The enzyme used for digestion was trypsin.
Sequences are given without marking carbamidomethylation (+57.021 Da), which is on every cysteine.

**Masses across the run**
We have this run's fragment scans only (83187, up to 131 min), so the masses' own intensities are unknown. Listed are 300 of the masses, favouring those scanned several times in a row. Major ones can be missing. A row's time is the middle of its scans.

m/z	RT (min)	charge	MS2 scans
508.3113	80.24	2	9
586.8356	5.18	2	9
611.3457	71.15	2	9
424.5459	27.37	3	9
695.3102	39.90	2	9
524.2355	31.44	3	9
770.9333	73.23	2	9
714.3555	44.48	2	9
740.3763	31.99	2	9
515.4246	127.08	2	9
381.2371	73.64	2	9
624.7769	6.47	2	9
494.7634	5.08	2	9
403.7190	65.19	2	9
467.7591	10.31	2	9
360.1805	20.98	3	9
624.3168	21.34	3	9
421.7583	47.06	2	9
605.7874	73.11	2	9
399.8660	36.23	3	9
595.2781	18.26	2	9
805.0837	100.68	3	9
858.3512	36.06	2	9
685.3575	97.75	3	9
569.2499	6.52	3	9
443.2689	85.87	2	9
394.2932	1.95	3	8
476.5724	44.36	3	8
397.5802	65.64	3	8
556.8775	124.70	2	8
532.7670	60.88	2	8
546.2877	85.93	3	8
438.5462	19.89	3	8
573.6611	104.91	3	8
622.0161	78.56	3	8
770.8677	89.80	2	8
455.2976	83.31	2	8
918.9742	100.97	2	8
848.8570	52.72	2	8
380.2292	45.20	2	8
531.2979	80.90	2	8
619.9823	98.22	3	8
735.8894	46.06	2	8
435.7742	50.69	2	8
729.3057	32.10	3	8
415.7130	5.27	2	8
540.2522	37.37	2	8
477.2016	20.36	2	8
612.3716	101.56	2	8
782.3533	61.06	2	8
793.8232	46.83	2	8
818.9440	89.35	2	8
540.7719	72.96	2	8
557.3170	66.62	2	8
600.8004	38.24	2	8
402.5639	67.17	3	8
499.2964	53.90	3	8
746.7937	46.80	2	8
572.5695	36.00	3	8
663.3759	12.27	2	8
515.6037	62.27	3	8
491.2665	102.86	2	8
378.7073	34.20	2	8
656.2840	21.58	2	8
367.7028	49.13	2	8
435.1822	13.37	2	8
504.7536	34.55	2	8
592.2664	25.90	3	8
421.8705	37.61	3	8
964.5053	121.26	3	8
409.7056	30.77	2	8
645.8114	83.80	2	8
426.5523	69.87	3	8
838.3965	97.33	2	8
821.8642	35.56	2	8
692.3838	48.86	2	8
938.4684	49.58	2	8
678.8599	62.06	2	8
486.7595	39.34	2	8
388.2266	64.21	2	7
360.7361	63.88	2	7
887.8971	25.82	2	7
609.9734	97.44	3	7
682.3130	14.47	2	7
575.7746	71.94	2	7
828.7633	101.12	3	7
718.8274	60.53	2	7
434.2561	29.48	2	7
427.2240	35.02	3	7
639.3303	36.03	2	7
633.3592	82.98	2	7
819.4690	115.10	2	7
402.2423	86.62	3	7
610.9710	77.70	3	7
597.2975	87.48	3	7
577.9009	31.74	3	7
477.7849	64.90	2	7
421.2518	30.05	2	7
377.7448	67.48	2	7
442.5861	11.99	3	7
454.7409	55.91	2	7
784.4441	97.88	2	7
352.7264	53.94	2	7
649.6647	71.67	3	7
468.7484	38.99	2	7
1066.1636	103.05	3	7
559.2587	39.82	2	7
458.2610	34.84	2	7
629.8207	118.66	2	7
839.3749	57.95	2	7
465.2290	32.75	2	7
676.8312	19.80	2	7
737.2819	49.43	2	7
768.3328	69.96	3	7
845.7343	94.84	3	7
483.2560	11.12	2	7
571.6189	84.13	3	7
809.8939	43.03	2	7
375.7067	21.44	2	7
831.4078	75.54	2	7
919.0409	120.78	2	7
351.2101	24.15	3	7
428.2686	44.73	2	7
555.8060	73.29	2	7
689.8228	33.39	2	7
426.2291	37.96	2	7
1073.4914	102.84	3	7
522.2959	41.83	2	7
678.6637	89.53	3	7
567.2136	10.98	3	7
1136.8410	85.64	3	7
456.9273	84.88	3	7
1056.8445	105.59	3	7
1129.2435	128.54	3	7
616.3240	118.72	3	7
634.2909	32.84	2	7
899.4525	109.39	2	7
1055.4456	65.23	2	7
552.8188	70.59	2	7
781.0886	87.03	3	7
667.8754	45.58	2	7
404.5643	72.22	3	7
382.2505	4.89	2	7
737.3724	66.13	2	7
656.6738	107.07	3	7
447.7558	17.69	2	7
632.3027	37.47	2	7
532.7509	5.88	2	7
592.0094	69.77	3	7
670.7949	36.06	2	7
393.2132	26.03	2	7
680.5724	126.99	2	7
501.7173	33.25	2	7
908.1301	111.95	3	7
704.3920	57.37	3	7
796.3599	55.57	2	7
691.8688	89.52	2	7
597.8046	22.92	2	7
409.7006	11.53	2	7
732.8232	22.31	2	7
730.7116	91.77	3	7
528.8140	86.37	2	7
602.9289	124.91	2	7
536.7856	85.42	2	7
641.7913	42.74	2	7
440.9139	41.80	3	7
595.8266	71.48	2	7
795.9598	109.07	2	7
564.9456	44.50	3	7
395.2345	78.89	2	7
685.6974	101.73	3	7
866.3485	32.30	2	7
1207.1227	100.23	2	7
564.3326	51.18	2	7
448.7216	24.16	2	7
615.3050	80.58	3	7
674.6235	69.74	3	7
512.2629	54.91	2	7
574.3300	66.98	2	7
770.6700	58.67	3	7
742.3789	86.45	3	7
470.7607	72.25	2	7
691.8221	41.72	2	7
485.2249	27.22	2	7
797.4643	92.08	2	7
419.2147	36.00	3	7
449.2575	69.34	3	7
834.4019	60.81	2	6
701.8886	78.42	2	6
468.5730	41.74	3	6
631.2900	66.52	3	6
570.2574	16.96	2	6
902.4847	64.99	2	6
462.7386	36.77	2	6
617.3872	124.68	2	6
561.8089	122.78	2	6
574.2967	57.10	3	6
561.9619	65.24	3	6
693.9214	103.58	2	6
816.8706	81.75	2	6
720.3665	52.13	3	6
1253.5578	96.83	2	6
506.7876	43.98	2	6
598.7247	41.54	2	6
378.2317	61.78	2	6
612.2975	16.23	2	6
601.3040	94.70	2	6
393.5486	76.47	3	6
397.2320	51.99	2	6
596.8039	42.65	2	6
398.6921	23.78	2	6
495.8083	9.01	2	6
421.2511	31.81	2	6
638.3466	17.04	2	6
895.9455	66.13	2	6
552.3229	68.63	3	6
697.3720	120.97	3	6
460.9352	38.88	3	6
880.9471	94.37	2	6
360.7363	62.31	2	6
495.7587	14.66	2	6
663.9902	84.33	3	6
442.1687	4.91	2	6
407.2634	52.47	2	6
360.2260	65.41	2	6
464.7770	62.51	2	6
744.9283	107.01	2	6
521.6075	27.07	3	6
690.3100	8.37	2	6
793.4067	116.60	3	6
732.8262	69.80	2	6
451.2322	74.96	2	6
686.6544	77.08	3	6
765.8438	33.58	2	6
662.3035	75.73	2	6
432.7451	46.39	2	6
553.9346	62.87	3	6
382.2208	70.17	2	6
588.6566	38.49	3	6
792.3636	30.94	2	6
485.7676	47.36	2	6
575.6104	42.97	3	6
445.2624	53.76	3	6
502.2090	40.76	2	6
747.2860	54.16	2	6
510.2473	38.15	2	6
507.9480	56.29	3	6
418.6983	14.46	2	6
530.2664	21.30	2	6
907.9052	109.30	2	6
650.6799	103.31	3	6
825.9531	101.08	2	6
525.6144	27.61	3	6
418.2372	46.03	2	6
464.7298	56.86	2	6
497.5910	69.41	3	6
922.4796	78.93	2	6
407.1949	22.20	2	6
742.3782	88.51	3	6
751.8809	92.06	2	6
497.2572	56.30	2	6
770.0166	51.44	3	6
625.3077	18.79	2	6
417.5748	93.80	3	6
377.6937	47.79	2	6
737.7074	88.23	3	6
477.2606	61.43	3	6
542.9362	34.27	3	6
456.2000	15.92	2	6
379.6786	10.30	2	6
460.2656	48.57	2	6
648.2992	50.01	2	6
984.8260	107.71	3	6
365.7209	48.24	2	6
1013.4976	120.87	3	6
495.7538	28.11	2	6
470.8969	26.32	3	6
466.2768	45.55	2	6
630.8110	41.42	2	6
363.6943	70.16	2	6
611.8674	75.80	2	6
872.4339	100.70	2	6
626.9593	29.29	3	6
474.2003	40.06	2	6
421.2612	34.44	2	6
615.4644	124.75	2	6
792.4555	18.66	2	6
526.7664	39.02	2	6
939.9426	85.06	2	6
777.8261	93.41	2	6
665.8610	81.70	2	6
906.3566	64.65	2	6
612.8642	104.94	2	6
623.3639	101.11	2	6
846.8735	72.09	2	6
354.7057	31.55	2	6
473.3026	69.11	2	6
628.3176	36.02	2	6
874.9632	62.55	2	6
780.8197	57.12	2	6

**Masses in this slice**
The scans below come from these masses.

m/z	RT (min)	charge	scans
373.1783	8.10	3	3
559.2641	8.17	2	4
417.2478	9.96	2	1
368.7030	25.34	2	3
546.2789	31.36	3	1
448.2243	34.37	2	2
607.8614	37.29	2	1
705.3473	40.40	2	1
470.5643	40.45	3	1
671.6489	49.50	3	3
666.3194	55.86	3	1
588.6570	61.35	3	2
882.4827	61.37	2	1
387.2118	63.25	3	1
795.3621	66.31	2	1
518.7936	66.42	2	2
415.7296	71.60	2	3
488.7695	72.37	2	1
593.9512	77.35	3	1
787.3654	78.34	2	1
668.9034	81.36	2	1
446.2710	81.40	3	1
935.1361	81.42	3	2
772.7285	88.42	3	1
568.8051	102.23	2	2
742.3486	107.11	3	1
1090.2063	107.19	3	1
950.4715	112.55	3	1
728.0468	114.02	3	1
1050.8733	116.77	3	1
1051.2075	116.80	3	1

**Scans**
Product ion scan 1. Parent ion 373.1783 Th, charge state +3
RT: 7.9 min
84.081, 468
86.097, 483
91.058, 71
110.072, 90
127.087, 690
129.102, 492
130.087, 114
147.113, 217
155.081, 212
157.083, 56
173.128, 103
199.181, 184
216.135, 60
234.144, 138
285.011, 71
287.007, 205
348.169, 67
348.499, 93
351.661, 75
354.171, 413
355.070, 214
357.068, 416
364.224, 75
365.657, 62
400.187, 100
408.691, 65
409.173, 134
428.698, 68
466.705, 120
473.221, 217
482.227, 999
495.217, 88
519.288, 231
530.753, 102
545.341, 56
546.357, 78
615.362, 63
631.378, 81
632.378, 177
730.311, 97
First choice: GPFRECHSK
How sure: 99%
Fragment matches:
imm. K-NH3 84.08
imm. H 110.07
a2 127.09
y1-H2O 129.10
y1-NH3 130.09
y1 147.11
b2 155.08
y2-H2O 216.14
y2 234.14
y8^3+ 354.17
y6^2+ 408.69
y7-H2O^2+ 473.22
y7^2+ 482.23
y8^2+ 530.75

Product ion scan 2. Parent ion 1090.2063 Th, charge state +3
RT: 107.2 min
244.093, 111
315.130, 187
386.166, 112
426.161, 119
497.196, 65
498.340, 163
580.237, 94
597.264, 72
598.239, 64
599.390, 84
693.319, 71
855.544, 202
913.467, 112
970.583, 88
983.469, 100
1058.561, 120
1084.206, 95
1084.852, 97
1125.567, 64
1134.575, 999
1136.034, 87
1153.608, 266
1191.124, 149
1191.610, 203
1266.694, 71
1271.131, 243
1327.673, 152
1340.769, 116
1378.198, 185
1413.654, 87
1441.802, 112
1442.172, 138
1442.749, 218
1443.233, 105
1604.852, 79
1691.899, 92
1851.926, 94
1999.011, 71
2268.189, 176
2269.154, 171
First choice: QDAAGATLCIPTAFCSYTGEALDQKTPLLR
How sure: 99%
Fragment matches:
b2 244.09
b3 315.13
b4 386.17
b5-NH3 426.16
b6-NH3 497.20
y4 498.34
b7-H2O 597.26
b7-NH3 598.24
y5 599.39
y7 855.54
y8 970.58
b10-H2O 983.47
prec-H2O^3+ 1084.21
y20-H2O^2+ 1125.57
y20^2+ 1134.58
y21^2+ 1191.12
y11-NH3 1266.69
y22^2+ 1271.13
y23^2+ 1327.67
y12 1340.77
y24^2+ 1378.20
y13 1441.80
y14 1604.85
y15 1691.90
y16 1851.93
y17 1999.01

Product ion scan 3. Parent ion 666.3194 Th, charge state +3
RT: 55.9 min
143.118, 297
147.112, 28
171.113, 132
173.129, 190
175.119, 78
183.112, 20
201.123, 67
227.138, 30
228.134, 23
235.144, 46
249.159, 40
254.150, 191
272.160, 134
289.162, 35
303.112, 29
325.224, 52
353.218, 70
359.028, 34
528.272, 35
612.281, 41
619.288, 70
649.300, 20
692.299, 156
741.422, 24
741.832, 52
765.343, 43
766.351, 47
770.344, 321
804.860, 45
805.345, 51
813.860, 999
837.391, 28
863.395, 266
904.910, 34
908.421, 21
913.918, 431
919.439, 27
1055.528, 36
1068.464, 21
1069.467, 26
First choice: GITVSGVCCTSNEVAMRR
How sure: 90%
Fragment matches:
a2 143.12
b2 171.11
TV-CO internal 173.13
y1 175.12
TV-H2O internal 183.11
TV internal 201.12
b3-H2O 254.15
b3 272.16
b4-H2O 353.22
y10^2+ 612.28
y11^2+ 692.30
y12^2+ 741.83
y13^2+ 770.34
y14-H2O^2+ 804.86
y14-NH3^2+ 805.35
y14^2+ 813.86
y15^2+ 863.40
y16-H2O^2+ 904.91
y16^2+ 913.92

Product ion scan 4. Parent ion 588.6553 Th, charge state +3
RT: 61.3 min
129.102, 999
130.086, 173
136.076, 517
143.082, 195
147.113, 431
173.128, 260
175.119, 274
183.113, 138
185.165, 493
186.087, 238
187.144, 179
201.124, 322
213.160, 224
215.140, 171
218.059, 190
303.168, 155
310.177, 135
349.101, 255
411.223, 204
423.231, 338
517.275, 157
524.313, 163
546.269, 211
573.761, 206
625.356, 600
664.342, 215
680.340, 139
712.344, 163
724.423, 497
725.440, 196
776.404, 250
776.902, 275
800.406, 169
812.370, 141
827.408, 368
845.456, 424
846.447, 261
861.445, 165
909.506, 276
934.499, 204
First choice: VLKVNDGEGQVTLTYK
How sure: 99%
Fragment matches:
y1-H2O 129.10
y1-NH3 130.09
imm. Y 136.08
y1 147.11
a2 185.17
b2 213.16
y2 310.18
y3 411.22
y4 524.31
y5 625.36
y6 724.42
y14^2+ 776.40
y14^2+ M+1 776.90
y8 909.51
Probable co-eluting peptide: CGMYFVNER, charge 2, m/z 588.25; its peaks: y1 175.12, b2 218.06, b3 349.10, y4 517.28, y5 664.34, y6 827.41

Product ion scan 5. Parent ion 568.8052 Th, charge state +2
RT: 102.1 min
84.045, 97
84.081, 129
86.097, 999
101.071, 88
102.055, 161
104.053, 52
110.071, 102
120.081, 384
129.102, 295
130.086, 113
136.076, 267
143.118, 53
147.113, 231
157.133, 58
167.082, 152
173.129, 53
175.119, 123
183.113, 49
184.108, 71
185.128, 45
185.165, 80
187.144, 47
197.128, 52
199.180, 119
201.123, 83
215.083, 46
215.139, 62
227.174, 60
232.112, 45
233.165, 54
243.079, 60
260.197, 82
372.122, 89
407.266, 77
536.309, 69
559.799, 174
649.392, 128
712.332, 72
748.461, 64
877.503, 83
First choice: QMEVLEFIK
How sure: 99%
Fragment matches:
imm. E-H2O 84.05
imm. K-NH3 84.08
imm. L/I 86.10
a1 101.07
imm. E 102.06
imm. M 104.05
imm. F 120.08
y1-H2O 129.10
y1-NH3 130.09
y1 147.11
a2 232.11
b2-NH3 243.08
y2 260.20
b3-NH3 372.12
y3 407.27
y4 536.31
prec-H2O^2+ 559.80
y5 649.39
b6-H2O 712.33
y6 748.46
y7 877.50

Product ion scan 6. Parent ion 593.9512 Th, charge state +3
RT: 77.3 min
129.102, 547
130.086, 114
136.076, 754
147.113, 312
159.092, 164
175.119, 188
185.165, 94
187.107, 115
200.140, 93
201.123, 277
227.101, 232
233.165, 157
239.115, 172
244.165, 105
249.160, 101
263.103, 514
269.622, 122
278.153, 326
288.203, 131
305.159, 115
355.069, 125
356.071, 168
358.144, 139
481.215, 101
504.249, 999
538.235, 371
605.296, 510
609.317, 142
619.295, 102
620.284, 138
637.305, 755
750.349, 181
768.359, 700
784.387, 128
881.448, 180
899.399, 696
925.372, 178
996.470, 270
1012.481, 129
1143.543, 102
First choice: THNQGVFDIYTPEMK
How sure: 99%
Fragment matches:
y1-H2O 129.10
y1-NH3 130.09
imm. Y 136.08
y1 147.11
PE internal 227.10
b2 239.12
FD internal 263.10
b5^2+ 269.62
y2 278.15
PEM internal 358.14
b4 481.22
y4 504.25
b5 538.24
y5 605.30
b6-H2O 619.30
b6-NH3 620.28
b6 637.31
y6-H2O 750.35
y6 768.36
y7 881.45
b8 899.40
y8 996.47
b9 1012.48
y9 1143.54

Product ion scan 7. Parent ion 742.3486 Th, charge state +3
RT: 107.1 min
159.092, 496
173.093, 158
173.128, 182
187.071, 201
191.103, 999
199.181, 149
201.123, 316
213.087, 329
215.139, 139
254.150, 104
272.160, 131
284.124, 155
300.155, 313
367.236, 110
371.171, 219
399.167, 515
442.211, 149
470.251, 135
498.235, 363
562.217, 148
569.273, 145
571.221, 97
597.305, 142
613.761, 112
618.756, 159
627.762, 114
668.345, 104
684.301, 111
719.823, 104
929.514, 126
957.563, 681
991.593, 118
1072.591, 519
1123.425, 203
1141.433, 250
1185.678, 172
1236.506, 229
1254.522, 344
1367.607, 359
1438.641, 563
First choice: SGSFYHTCGGSLIAPDWVVTA
How sure: 90%
Fragment matches:
imm. W 159.09
y2-H2O 173.09
SL-CO internal 173.13
y2 191.10
SL internal 201.12
PD internal 213.09
y3-H2O 272.16
APD internal 284.12
PDW internal 399.17
PDWV internal 498.24
b11-H2O^2+ 562.22
b11^2+ 571.22
PDWVV internal 597.31
b12-H2O^2+ 618.76
b12^2+ 627.76
b13^2+ 684.30
b14^2+ 719.82
b11-H2O 1123.43
b11 1141.43
b12-H2O 1236.51
b12 1254.52
b13 1367.61
b14 1438.64

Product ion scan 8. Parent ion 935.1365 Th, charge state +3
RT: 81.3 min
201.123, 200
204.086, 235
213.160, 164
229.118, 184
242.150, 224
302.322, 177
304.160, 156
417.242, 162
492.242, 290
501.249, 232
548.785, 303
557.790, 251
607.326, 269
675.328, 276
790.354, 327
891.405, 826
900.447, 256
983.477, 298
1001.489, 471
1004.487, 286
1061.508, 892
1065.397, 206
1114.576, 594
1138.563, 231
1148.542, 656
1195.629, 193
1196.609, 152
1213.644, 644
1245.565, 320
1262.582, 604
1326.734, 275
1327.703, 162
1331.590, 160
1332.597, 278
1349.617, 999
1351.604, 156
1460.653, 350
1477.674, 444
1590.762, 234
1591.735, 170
First choice: DLGTQKEQTIVIQSNSGLTDEEIER
How sure: 99%
Fragment matches:
a2 201.12
IV internal 213.16
b2 229.12
IQ internal 242.15
y2 304.16
y3 417.24
b9-H2O^2+ 492.24
b9^2+ 501.25
b10-H2O^2+ 548.79
b10^2+ 557.79
b11^2+ 607.33
y5 675.33
y6 790.35
y7 891.41
b8 900.45
b9-H2O 983.48
b9 1001.49
y8 1004.49
y9 1061.51
b10 1114.58
y10 1148.54
b11-H2O 1195.63
b11-NH3 1196.61
b11 1213.64
y11-NH3 1245.57
y11 1262.58
b12 1326.73
y12-H2O 1331.59
y12-NH3 1332.60
y12 1349.62
y13-NH3 1460.65
y13 1477.67
y14 1590.76

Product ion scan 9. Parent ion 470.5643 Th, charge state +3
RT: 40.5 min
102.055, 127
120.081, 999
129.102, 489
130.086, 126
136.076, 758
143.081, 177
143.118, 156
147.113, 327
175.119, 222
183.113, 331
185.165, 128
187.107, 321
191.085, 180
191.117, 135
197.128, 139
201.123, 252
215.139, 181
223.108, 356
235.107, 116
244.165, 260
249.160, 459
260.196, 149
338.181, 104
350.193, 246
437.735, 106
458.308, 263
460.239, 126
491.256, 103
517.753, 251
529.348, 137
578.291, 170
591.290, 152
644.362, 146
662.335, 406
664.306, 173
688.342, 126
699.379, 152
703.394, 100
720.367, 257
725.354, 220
First choice: EVFDSEEGKELK
How sure: 99%
Fragment matches:
a1 102.06
imm. F 120.08
y1-H2O 129.10
y1-NH3 130.09
y1 147.11
a2 201.12
y2 260.20
y8^2+ 460.24
y9^2+ 517.75
y10^2+ 591.29
y6 703.39

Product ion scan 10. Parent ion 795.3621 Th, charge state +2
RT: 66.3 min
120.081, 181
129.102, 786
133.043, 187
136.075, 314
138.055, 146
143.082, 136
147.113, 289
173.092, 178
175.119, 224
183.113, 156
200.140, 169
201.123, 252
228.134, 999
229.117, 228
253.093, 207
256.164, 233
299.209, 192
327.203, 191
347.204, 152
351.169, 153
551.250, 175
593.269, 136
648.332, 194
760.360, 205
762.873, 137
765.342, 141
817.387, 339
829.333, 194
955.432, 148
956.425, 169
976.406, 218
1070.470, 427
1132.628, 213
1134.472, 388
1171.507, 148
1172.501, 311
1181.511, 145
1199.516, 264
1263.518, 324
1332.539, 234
First choice: AGVVEGTFYDAEGM[Oxidation]K
How sure: 99%
Fragment matches:
imm. F 120.08
y1-H2O 129.10
imm. Y 136.08
y1 147.11
a3 200.14
b3 228.13
GVV internal 256.16
a4 299.21
b4 327.20
y3 351.17
y5 551.25
y7-CH4SO 765.34
y7 829.33
y8 976.41
y10-CH4SO 1070.47
y10 1134.47
y11-CH4SO 1199.52
y11 1263.52

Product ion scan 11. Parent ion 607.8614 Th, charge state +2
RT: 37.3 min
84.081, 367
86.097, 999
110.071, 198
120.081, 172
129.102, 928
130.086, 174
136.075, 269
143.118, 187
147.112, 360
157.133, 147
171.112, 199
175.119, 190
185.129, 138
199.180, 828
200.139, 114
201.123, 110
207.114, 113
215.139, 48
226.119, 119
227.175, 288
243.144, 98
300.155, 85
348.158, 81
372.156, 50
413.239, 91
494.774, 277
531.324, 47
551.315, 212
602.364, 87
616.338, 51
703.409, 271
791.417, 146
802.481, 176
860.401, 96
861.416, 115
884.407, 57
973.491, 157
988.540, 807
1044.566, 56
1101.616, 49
First choice: IIGEVTAEKVR
How sure: 99%
Fragment matches:
imm. K-NH3 84.08
imm. L/I 86.10
IG-CO internal 143.12
IG internal 171.11
y1 175.12
a2 199.18
VT internal 201.12
b2 227.18
IGE internal 300.16
b4 413.24
y9^2+ 494.77
y4 531.32
y10^2+ 551.32
y5 602.36
y6 703.41
y7 802.48
y9 988.54
y10 1101.62

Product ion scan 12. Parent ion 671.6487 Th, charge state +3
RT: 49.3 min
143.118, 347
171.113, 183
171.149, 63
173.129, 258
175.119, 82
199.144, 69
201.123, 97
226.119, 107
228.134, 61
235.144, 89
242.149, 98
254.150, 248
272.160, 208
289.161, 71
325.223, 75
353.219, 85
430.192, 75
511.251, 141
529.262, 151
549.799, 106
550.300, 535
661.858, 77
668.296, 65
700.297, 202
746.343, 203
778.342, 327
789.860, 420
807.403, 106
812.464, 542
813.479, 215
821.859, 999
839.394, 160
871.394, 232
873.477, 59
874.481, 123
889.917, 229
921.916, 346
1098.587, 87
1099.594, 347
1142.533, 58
Relative to scan 3, the neutral mass is about 15.99 Da heavier. Shared peaks include scan 3's b2, b3 and y1. Moved by the same mass, divided by the ion's charge: scan 3's y11^2+ to 700.30, y13^2+ to 778.34, y14^2+ to 821.86, y15^2+ to 871.39, y16^2+ to 921.92.
First choice: GITVSGVCCTSNEVAM[Oxidation]RR
How sure: 90%
Fragment matches:
a2 143.12
b2 171.11
TV-CO internal 173.13
y1 175.12
TV internal 201.12
b3-H2O 254.15
b3 272.16
b4-H2O 353.22
SNEV internal 430.19
y11-CH4SO^2+ 668.30
y11^2+ 700.30
y13-CH4SO^2+ 746.34
y13^2+ 778.34
y14-CH4SO^2+ 789.86
y14^2+ 821.86
y15-CH4SO^2+ 839.39
y15^2+ 871.39
y16-CH4SO^2+ 889.92
y16^2+ 921.92

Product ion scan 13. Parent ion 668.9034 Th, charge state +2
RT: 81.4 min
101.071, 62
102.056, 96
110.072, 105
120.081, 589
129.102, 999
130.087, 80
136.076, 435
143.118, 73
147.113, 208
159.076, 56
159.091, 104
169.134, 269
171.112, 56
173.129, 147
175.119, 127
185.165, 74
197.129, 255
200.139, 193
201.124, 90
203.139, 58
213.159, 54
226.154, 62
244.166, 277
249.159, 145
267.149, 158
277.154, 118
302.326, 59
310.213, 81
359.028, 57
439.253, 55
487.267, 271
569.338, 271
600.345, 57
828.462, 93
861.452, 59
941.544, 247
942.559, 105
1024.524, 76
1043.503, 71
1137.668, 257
First choice: AKPVLEVLPGWK
How sure: 99%
Fragment matches:
imm. E 102.06
y1-H2O 129.10
y1-NH3 130.09
y1 147.11
imm. W 159.09
b2 200.14
PVL internal 310.21
PVLE internal 439.25
y4 487.27
y10^2+ 569.34
y5 600.35
y7 828.46
y8 941.54
y10 1137.67

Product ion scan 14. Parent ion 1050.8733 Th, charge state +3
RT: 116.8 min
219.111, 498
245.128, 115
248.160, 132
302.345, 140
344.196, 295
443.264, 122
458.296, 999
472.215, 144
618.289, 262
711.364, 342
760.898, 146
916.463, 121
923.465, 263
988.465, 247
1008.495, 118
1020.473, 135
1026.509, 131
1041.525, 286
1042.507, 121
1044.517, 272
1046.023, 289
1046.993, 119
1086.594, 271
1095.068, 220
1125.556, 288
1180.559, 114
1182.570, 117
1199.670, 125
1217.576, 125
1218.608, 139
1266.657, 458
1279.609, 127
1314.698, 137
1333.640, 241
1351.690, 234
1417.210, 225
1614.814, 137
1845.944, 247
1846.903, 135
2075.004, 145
First choice: AFVGNEPFVVMLGDDLMDITNDKAVPLTK picked at isotope +1
How sure: 90%
Fragment matches:
b2 219.11
PF internal 245.13
y2 248.16
PFV internal 344.20
PFVV internal 443.26
y4 458.30
b5-NH3 472.22
b6 618.29
y17^2+ 923.47
prec-H2O^3+ 1044.52
y20^2+ 1095.07
y23^2+ 1266.66
y17 1845.94

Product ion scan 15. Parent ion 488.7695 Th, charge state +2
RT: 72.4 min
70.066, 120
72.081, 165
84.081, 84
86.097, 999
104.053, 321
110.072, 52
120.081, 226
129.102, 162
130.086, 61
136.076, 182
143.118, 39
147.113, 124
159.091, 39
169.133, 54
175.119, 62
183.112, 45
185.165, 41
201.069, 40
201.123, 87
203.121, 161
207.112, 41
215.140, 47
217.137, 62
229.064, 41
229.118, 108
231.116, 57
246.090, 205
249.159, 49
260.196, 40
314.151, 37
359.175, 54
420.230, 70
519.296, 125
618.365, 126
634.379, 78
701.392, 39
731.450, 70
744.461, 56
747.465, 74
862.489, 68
First choice: MNIVVCIK
How sure: 99%
Fragment matches:
imm. V 72.08
imm. K-NH3 84.08
imm. L/I 86.10
imm. M 104.05
y1-H2O 129.10
y1-NH3 130.09
y1 147.11
b2-NH3 229.06
b2 246.09
y2 260.20
b3 359.18
y3 420.23
y4 519.30
y5 618.37
y6 731.45

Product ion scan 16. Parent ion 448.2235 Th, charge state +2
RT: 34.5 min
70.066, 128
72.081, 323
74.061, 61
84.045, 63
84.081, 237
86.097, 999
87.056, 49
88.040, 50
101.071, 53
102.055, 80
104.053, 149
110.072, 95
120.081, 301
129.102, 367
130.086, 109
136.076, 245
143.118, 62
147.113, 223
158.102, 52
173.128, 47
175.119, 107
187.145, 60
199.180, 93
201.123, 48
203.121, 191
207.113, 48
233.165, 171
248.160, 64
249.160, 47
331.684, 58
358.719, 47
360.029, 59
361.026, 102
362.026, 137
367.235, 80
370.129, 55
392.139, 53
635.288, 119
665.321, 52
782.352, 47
First choice: none found

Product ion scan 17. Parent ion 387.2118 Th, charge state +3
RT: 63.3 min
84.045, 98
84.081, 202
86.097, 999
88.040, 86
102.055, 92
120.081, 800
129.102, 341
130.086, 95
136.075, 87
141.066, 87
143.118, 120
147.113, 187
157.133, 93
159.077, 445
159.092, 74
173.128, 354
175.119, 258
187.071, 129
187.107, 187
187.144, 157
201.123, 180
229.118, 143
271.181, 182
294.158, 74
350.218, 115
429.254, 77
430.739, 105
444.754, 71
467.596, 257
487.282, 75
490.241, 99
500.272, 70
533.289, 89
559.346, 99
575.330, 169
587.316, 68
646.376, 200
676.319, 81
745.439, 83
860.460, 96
First choice: DALDVLEKEK
How sure: 99%
Fragment matches:
imm. E-H2O 84.05
imm. K-NH3 84.08
imm. L/I 86.10
a1 88.04
imm. E 102.06
y1-H2O 129.10
y1-NH3 130.09
y1 147.11
a2 159.08
b2 187.07
y7^2+ 430.74
y8^2+ 487.28
LEKE internal 500.27
y4 533.29
y5 646.38
y6 745.44

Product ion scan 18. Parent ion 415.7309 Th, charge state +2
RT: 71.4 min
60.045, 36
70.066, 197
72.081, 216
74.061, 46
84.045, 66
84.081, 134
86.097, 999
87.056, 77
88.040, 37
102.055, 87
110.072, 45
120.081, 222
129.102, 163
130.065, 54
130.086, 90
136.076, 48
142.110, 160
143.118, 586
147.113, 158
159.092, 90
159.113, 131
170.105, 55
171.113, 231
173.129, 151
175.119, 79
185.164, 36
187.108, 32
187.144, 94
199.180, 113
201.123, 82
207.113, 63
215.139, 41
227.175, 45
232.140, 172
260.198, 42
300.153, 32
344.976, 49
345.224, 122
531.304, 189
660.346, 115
First choice: GLEWLGR
How sure: 80%
Fragment matches:
imm. E-H2O 84.05
imm. L/I 86.10
imm. E 102.06
a2 143.12
imm. W 159.09
b2 171.11
y1 175.12
y2 232.14
b3 300.15
y3 345.22
y4 531.30
y5 660.35

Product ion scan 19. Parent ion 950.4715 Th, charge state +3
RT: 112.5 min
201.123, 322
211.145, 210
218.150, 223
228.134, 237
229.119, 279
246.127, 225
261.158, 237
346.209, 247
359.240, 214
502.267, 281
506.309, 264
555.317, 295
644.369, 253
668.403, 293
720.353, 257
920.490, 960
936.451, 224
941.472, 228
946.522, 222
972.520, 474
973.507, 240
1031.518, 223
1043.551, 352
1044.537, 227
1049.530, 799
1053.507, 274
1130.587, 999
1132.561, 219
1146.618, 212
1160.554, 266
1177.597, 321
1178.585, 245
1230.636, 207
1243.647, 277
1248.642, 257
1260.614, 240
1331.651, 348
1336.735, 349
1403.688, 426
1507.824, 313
First choice: AVPIYQTTSYVFDDAQEGEDLFALR picked at isotope +1
How sure: 90%
Fragment matches:
y3 359.24
PIYQ internal 502.27
y4 506.31
y8 920.49
y9-H2O 1031.52
y9 1049.53
y10-NH3 1160.55
y10 1177.60
y11-H2O 1230.64
y11 1248.64

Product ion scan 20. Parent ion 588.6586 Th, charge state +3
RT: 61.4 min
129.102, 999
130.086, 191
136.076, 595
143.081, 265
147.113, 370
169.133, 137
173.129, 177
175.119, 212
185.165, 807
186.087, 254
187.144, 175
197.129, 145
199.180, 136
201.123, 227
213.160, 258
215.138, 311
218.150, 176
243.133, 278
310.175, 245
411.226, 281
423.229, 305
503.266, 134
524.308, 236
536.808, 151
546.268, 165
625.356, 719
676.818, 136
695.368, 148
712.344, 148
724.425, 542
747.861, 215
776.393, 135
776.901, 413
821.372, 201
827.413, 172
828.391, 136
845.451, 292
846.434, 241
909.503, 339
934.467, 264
The same precursor as scan 4 and at about the same time. The peaks in common include scan 4's b2, y1, y2, y3, y4, y5, y6 and y8.
First choice: VLKVNDGEGQVTLTYK
How sure: 99%
Fragment matches:
y1-H2O 129.10
y1-NH3 130.09
imm. Y 136.08
y1 147.11
VT-CO internal 173.13
a2 185.17
GQ internal 186.09
TL-CO internal 187.14
TL-H2O internal 197.13
VT internal 201.12
b2 213.16
TL internal 215.14
y2 310.18
y3 411.23
y4 524.31
y5 625.36
y6 724.43
y8 909.50

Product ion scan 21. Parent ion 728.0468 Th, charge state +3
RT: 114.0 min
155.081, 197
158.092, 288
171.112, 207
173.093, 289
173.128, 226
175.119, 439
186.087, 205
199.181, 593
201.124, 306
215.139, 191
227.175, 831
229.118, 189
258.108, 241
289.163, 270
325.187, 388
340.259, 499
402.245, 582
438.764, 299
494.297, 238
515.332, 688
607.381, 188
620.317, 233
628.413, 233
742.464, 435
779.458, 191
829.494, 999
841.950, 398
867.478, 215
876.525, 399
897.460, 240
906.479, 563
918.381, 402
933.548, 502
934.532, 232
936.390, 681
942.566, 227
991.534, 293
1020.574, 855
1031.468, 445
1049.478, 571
First choice: EAGIEGLDEILSGPTAITFVK, carrying a sodium ion in place of a proton (+21.982 Da) at an undetermined site
How sure: 90%
Fragment matches:
GP internal 155.08
GI internal 171.11
a2 173.09
LS-CO internal 173.13
IL-CO internal 199.18
LS internal 201.12
IT internal 215.14
IL internal 227.18
b3 258.11
y8^2+ 438.76
y4 494.30
y5 607.38
y7 779.46
y16^2+ 841.95
y8 876.53
y17-H2O^2+ 897.46
y17^2+ 906.48
b9-H2O 918.38
y9 933.55
b9 936.39
y19^2+ 991.53
y10 1020.57
b10-H2O 1031.47
b10 1049.48

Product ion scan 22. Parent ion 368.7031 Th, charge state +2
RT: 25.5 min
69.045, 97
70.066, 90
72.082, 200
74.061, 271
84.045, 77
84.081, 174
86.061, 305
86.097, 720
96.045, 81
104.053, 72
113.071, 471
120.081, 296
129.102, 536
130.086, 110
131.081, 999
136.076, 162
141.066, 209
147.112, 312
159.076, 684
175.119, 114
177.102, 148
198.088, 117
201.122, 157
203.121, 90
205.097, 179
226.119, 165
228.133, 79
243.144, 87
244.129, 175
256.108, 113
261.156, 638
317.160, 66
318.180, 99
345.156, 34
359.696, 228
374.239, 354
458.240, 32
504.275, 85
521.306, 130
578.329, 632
First choice: GTGFINK
How sure: 90%
Fragment matches:
imm. T 74.06
imm. K-NH3 84.08
imm. L/I 86.10
imm. F 120.08
y1-H2O 129.10
y1-NH3 130.09
a2 131.08
b2-H2O 141.07
y1 147.11
b2 159.08
GF-CO internal 177.10
b3-H2O 198.09
GF internal 205.10
IN internal 228.13
y2-H2O 243.14
y2-NH3 244.13
y2 261.16
GFI internal 318.18
b4-H2O 345.16
prec-H2O^2+ 359.70
y3 374.24
b5-H2O 458.24
y4 521.31
y5 578.33

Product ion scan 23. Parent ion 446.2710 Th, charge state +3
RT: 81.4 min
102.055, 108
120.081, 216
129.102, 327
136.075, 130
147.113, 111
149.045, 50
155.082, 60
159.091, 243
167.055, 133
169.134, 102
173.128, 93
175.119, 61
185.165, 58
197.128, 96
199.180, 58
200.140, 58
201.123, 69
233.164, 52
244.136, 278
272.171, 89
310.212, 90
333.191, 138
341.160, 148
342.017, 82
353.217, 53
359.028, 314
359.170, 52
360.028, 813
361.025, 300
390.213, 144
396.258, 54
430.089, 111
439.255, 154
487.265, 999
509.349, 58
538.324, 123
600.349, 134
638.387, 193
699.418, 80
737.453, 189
The same neutral mass as scan 13, at another charge and at about the same time. Recurring here: that scan's b2, y1, y4 and y5.
First choice: AKPVLEVLPGWK
How sure: 99%
Fragment matches:
imm. E 102.06
y1-H2O 129.10
y1 147.11
PG internal 155.08
imm. W 159.09
PV-CO internal 169.13
PV internal 197.13
b2 200.14
y4^2+ 244.14
PVL internal 310.21
y2 333.19
PGW internal 341.16
y3 390.21
b4 396.26
PVLE internal 439.26
y4 487.27
b5 509.35
PVLEV internal 538.32
y5 600.35
b6 638.39
y6 699.42
b7 737.45

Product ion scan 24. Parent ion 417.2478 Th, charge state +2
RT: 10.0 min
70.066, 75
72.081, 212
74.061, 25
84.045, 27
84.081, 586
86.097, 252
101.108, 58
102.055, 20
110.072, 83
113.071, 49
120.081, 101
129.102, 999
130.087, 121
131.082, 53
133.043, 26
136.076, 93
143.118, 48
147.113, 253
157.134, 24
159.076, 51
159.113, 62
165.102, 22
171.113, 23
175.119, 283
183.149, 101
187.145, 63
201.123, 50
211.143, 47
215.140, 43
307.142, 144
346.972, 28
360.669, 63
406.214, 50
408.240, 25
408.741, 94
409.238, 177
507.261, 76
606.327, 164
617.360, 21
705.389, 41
First choice: KVVTVCK
How sure: 98%
Fragment matches:
imm. V 72.08
imm. T 74.06
imm. K-NH3 84.08
a1 101.11
y1-H2O 129.10
y1-NH3 130.09
imm. C(cam) 133.04
y1 147.11
b2-NH3 211.14
y2 307.14
y3 406.21
prec-H2O^2+ 408.24
prec-NH3^2+ 408.74
y4 507.26
y5 606.33
y6 705.39

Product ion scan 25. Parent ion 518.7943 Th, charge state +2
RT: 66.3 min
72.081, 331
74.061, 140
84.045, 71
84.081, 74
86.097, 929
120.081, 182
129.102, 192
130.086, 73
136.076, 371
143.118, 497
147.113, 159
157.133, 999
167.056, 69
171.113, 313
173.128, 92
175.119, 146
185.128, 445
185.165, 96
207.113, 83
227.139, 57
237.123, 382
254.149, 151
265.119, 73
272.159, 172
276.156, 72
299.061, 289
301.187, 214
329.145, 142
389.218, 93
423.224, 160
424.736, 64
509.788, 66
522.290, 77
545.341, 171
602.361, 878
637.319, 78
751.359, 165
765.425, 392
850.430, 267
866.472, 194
First choice: GLTYGGSLIR
How sure: 99%
Fragment matches:
imm. T 74.06
imm. L/I 86.10
imm. Y 136.08
a2 143.12
b2 171.11
y1 175.12
TY-CO internal 237.12
b3-H2O 254.15
TY internal 265.12
b3 272.16
y8-H2O^2+ 424.74
prec-H2O^2+ 509.79
y5 545.34
y6 602.36
y7 765.43
y8 866.47

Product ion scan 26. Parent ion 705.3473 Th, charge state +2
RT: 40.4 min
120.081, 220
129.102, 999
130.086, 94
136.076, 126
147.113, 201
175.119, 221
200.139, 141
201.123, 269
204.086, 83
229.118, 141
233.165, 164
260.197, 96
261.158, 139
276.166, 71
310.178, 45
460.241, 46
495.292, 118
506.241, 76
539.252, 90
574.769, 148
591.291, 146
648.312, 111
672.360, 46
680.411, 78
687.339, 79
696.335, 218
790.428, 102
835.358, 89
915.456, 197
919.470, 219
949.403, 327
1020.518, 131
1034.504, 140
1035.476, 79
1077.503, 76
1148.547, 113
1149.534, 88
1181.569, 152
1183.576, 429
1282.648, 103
The same neutral mass as scan 9, in a different charge state and at about the same time. Shared peaks include that scan's y1, y2, y8^2+ and y10^2+.
First choice: EVFDSEEGKELK
How sure: 90%
Fragment matches:
imm. F 120.08
y1-H2O 129.10
y1-NH3 130.09
y1 147.11
a2 201.12
b2 229.12
y2 260.20
y8^2+ 460.24
y10^2+ 591.29
prec-H2O^2+ 696.34
y8 919.47
y9 1034.50
y10 1181.57

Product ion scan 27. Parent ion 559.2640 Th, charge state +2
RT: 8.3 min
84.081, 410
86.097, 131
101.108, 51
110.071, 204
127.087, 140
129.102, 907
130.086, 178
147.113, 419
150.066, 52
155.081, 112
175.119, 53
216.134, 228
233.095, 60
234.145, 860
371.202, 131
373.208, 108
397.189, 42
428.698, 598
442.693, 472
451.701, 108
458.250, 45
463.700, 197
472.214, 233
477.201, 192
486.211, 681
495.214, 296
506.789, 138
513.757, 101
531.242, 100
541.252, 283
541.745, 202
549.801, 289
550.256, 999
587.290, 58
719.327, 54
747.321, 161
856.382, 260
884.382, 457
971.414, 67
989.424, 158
The same neutral mass as scan 1, in a different charge state and at about the same time. Recurring here: scan 1's b2, y1 and y2.
First choice: GPFRECHSK
How sure: 99%
Fragment matches:
imm. K-NH3 84.08
imm. K 101.11
imm. H 110.07
a2 127.09
y1-H2O 129.10
y1-NH3 130.09
y1 147.11
b2 155.08
y2-H2O 216.13
y2 234.15
y3 371.20
b7^2+ 442.69
b4 458.25
b8-H2O^2+ 477.20
b8^2+ 486.21
prec-H2O^2+ 550.26
b5 587.29
a6 719.33
b6 747.32
a7 856.38
b7 884.38
b8 971.41

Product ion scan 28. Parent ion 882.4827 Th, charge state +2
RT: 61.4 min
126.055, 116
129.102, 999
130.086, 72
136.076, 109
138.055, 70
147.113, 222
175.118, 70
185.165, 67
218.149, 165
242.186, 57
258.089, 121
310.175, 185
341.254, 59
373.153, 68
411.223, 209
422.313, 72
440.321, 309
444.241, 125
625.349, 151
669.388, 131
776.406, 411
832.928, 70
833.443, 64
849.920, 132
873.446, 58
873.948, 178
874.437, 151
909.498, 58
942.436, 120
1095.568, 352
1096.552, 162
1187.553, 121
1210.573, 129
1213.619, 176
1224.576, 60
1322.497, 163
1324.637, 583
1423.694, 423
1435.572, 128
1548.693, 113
Same neutral mass as scan 20, at another charge and at about the same time. The peaks in common include scan 20's y1, y2, y3, y5 and y8.
First choice: VLKVNDGEGQVTLTYK
How sure: 99%
Fragment matches:
y1-H2O 129.10
y1-NH3 130.09
imm. Y 136.08
y1 147.11
a2 185.17
LK internal 242.19
y2 310.18
b3 341.25
y3 411.22
b4-H2O 422.31
b4 440.32
y5 625.35
b6 669.39
y14^2+ 776.41
y8 909.50
y10 1095.57
y11 1210.57
y12 1324.64
y13 1423.69

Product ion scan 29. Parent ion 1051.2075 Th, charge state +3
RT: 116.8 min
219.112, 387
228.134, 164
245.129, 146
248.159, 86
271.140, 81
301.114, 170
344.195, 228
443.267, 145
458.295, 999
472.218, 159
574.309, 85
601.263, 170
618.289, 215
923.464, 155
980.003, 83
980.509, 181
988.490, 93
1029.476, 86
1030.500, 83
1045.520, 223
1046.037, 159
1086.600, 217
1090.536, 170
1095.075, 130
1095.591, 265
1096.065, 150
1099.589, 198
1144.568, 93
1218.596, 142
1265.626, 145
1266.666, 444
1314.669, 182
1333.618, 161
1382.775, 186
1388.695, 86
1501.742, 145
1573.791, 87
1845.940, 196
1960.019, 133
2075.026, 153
First choice: AFVGNEPFVVMLGDDLMDITNDKAVPLTK picked at isotope +2
How sure: 90%
Fragment matches:
b2 219.11
PF internal 245.13
y2 248.16
VGN internal 271.14
GNE internal 301.11
PFV internal 344.20
PFVV internal 443.27
y4 458.30
b5-NH3 472.22
b6-NH3 601.26
b6 618.29
y17^2+ 923.46
y18^2+ 980.00
y18^2+ M+1 980.51
y19^2+ 1045.52
y10 1086.60
y20^2+ 1095.08
y23^2+ 1266.67
y17 1845.94

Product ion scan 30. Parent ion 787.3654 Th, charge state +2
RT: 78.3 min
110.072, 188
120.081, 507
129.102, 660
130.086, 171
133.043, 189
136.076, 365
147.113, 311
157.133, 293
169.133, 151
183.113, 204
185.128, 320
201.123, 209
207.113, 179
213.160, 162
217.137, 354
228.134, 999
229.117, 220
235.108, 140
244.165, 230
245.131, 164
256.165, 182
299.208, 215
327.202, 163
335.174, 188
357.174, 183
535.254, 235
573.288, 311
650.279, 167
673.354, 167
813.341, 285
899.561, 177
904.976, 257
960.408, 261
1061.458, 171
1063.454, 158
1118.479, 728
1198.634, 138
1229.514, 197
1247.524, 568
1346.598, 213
Compared with scan 10, the neutral mass is about 15.99 Da lighter. The peaks in common include that scan's b3, b4 and y1. Moved by the same mass: that scan's y3 to 335.17, y5 to 535.25, y7 to 813.34, y8 to 960.41, y10 to 1118.48.
First choice: AGVVEGTFYDAEGMK
How sure: 99%
Fragment matches:
imm. F 120.08
y1-H2O 129.10
y1-NH3 130.09
imm. Y 136.08
y1 147.11
VE-CO internal 201.12
b3 228.13
VE internal 229.12
GVV internal 256.17
a4 299.21
b4 327.20
y3 335.17
y5 535.25
y6 650.28
y7 813.34
y8 960.41
y9 1061.46
y10 1118.48
y11-H2O 1229.51
y11 1247.52
y12 1346.60

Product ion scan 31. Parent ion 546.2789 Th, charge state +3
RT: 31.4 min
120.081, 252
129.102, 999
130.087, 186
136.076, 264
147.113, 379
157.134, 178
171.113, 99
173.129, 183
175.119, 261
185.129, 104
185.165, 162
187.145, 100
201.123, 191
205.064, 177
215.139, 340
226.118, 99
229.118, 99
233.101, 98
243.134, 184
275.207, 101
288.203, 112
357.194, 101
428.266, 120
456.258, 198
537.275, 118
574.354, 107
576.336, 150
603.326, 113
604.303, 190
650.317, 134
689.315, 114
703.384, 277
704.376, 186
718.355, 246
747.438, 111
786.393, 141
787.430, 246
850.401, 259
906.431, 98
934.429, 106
First choice: AREVFDSEEGKELK
How sure: 99%
Fragment matches:
imm. F 120.08
y1-H2O 129.10
y1-NH3 130.09
y1 147.11
b3 357.19
a4 428.27
b4 456.26
y5 574.35
b5 603.33
b12^2+ 689.32
b6 718.36
a8 906.43
b8 934.43

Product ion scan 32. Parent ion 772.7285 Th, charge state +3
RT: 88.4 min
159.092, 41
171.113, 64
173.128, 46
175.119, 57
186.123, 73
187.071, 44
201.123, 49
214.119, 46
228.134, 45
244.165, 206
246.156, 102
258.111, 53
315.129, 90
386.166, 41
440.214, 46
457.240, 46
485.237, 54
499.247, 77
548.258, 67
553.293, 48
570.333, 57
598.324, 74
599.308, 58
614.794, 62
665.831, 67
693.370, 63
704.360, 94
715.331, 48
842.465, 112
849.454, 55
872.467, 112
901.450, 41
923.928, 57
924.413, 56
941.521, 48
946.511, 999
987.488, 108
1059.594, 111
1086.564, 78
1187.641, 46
First choice: DAKAEEAKAAGADFVGAEDLIPK
How sure: 90%
Fragment matches:
b2 187.07
y2 244.17
b13^2+ 614.79
b7 715.33
y8 842.47
b19^2+ 923.93
y9 941.52

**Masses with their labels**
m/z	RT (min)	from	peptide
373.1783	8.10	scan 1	GPFRECHSK
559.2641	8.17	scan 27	GPFRECHSK
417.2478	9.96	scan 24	KVVTVCK
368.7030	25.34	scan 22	GTGFINK
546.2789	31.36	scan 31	AREVFDSEEGKELK
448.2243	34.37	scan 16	no label
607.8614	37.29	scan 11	IIGEVTAEKVR
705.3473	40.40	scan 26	EVFDSEEGKELK
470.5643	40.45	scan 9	EVFDSEEGKELK
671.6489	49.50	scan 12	GITVSGVCCTSNEVAM[Oxidation]RR
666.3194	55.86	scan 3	GITVSGVCCTSNEVAMRR
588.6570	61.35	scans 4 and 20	VLKVNDGEGQVTLTYK
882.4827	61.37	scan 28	VLKVNDGEGQVTLTYK
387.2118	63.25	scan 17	DALDVLEKEK
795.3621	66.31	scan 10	AGVVEGTFYDAEGM[Oxidation]K
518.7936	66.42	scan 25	GLTYGGSLIR
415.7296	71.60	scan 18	GLEWLGR (uncertain)
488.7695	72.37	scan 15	MNIVVCIK
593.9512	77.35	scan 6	THNQGVFDIYTPEMK
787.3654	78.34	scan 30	AGVVEGTFYDAEGMK
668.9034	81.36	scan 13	AKPVLEVLPGWK
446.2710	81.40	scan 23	AKPVLEVLPGWK
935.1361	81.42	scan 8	DLGTQKEQTIVIQSNSGLTDEEIER
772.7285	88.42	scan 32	DAKAEEAKAAGADFVGAEDLIPK
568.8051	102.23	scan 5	QMEVLEFIK
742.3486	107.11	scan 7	SGSFYHTCGGSLIAPDWVVTA
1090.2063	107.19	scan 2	QDAAGATLCIPTAFCSYTGEALDQKTPLLR
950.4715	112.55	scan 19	AVPIYQTTSYVFDDAQEGEDLFALR picked at isotope +1
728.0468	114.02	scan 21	EAGIEGLDEILSGPTAITFVK and a sodium ion in place of a proton (+21.982 Da), position not fixed by the fragments
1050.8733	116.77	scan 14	AFVGNEPFVVMLGDDLMDITNDKAVPLTK picked at isotope +1
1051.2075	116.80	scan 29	AFVGNEPFVVMLGDDLMDITNDKAVPLTK picked at isotope +2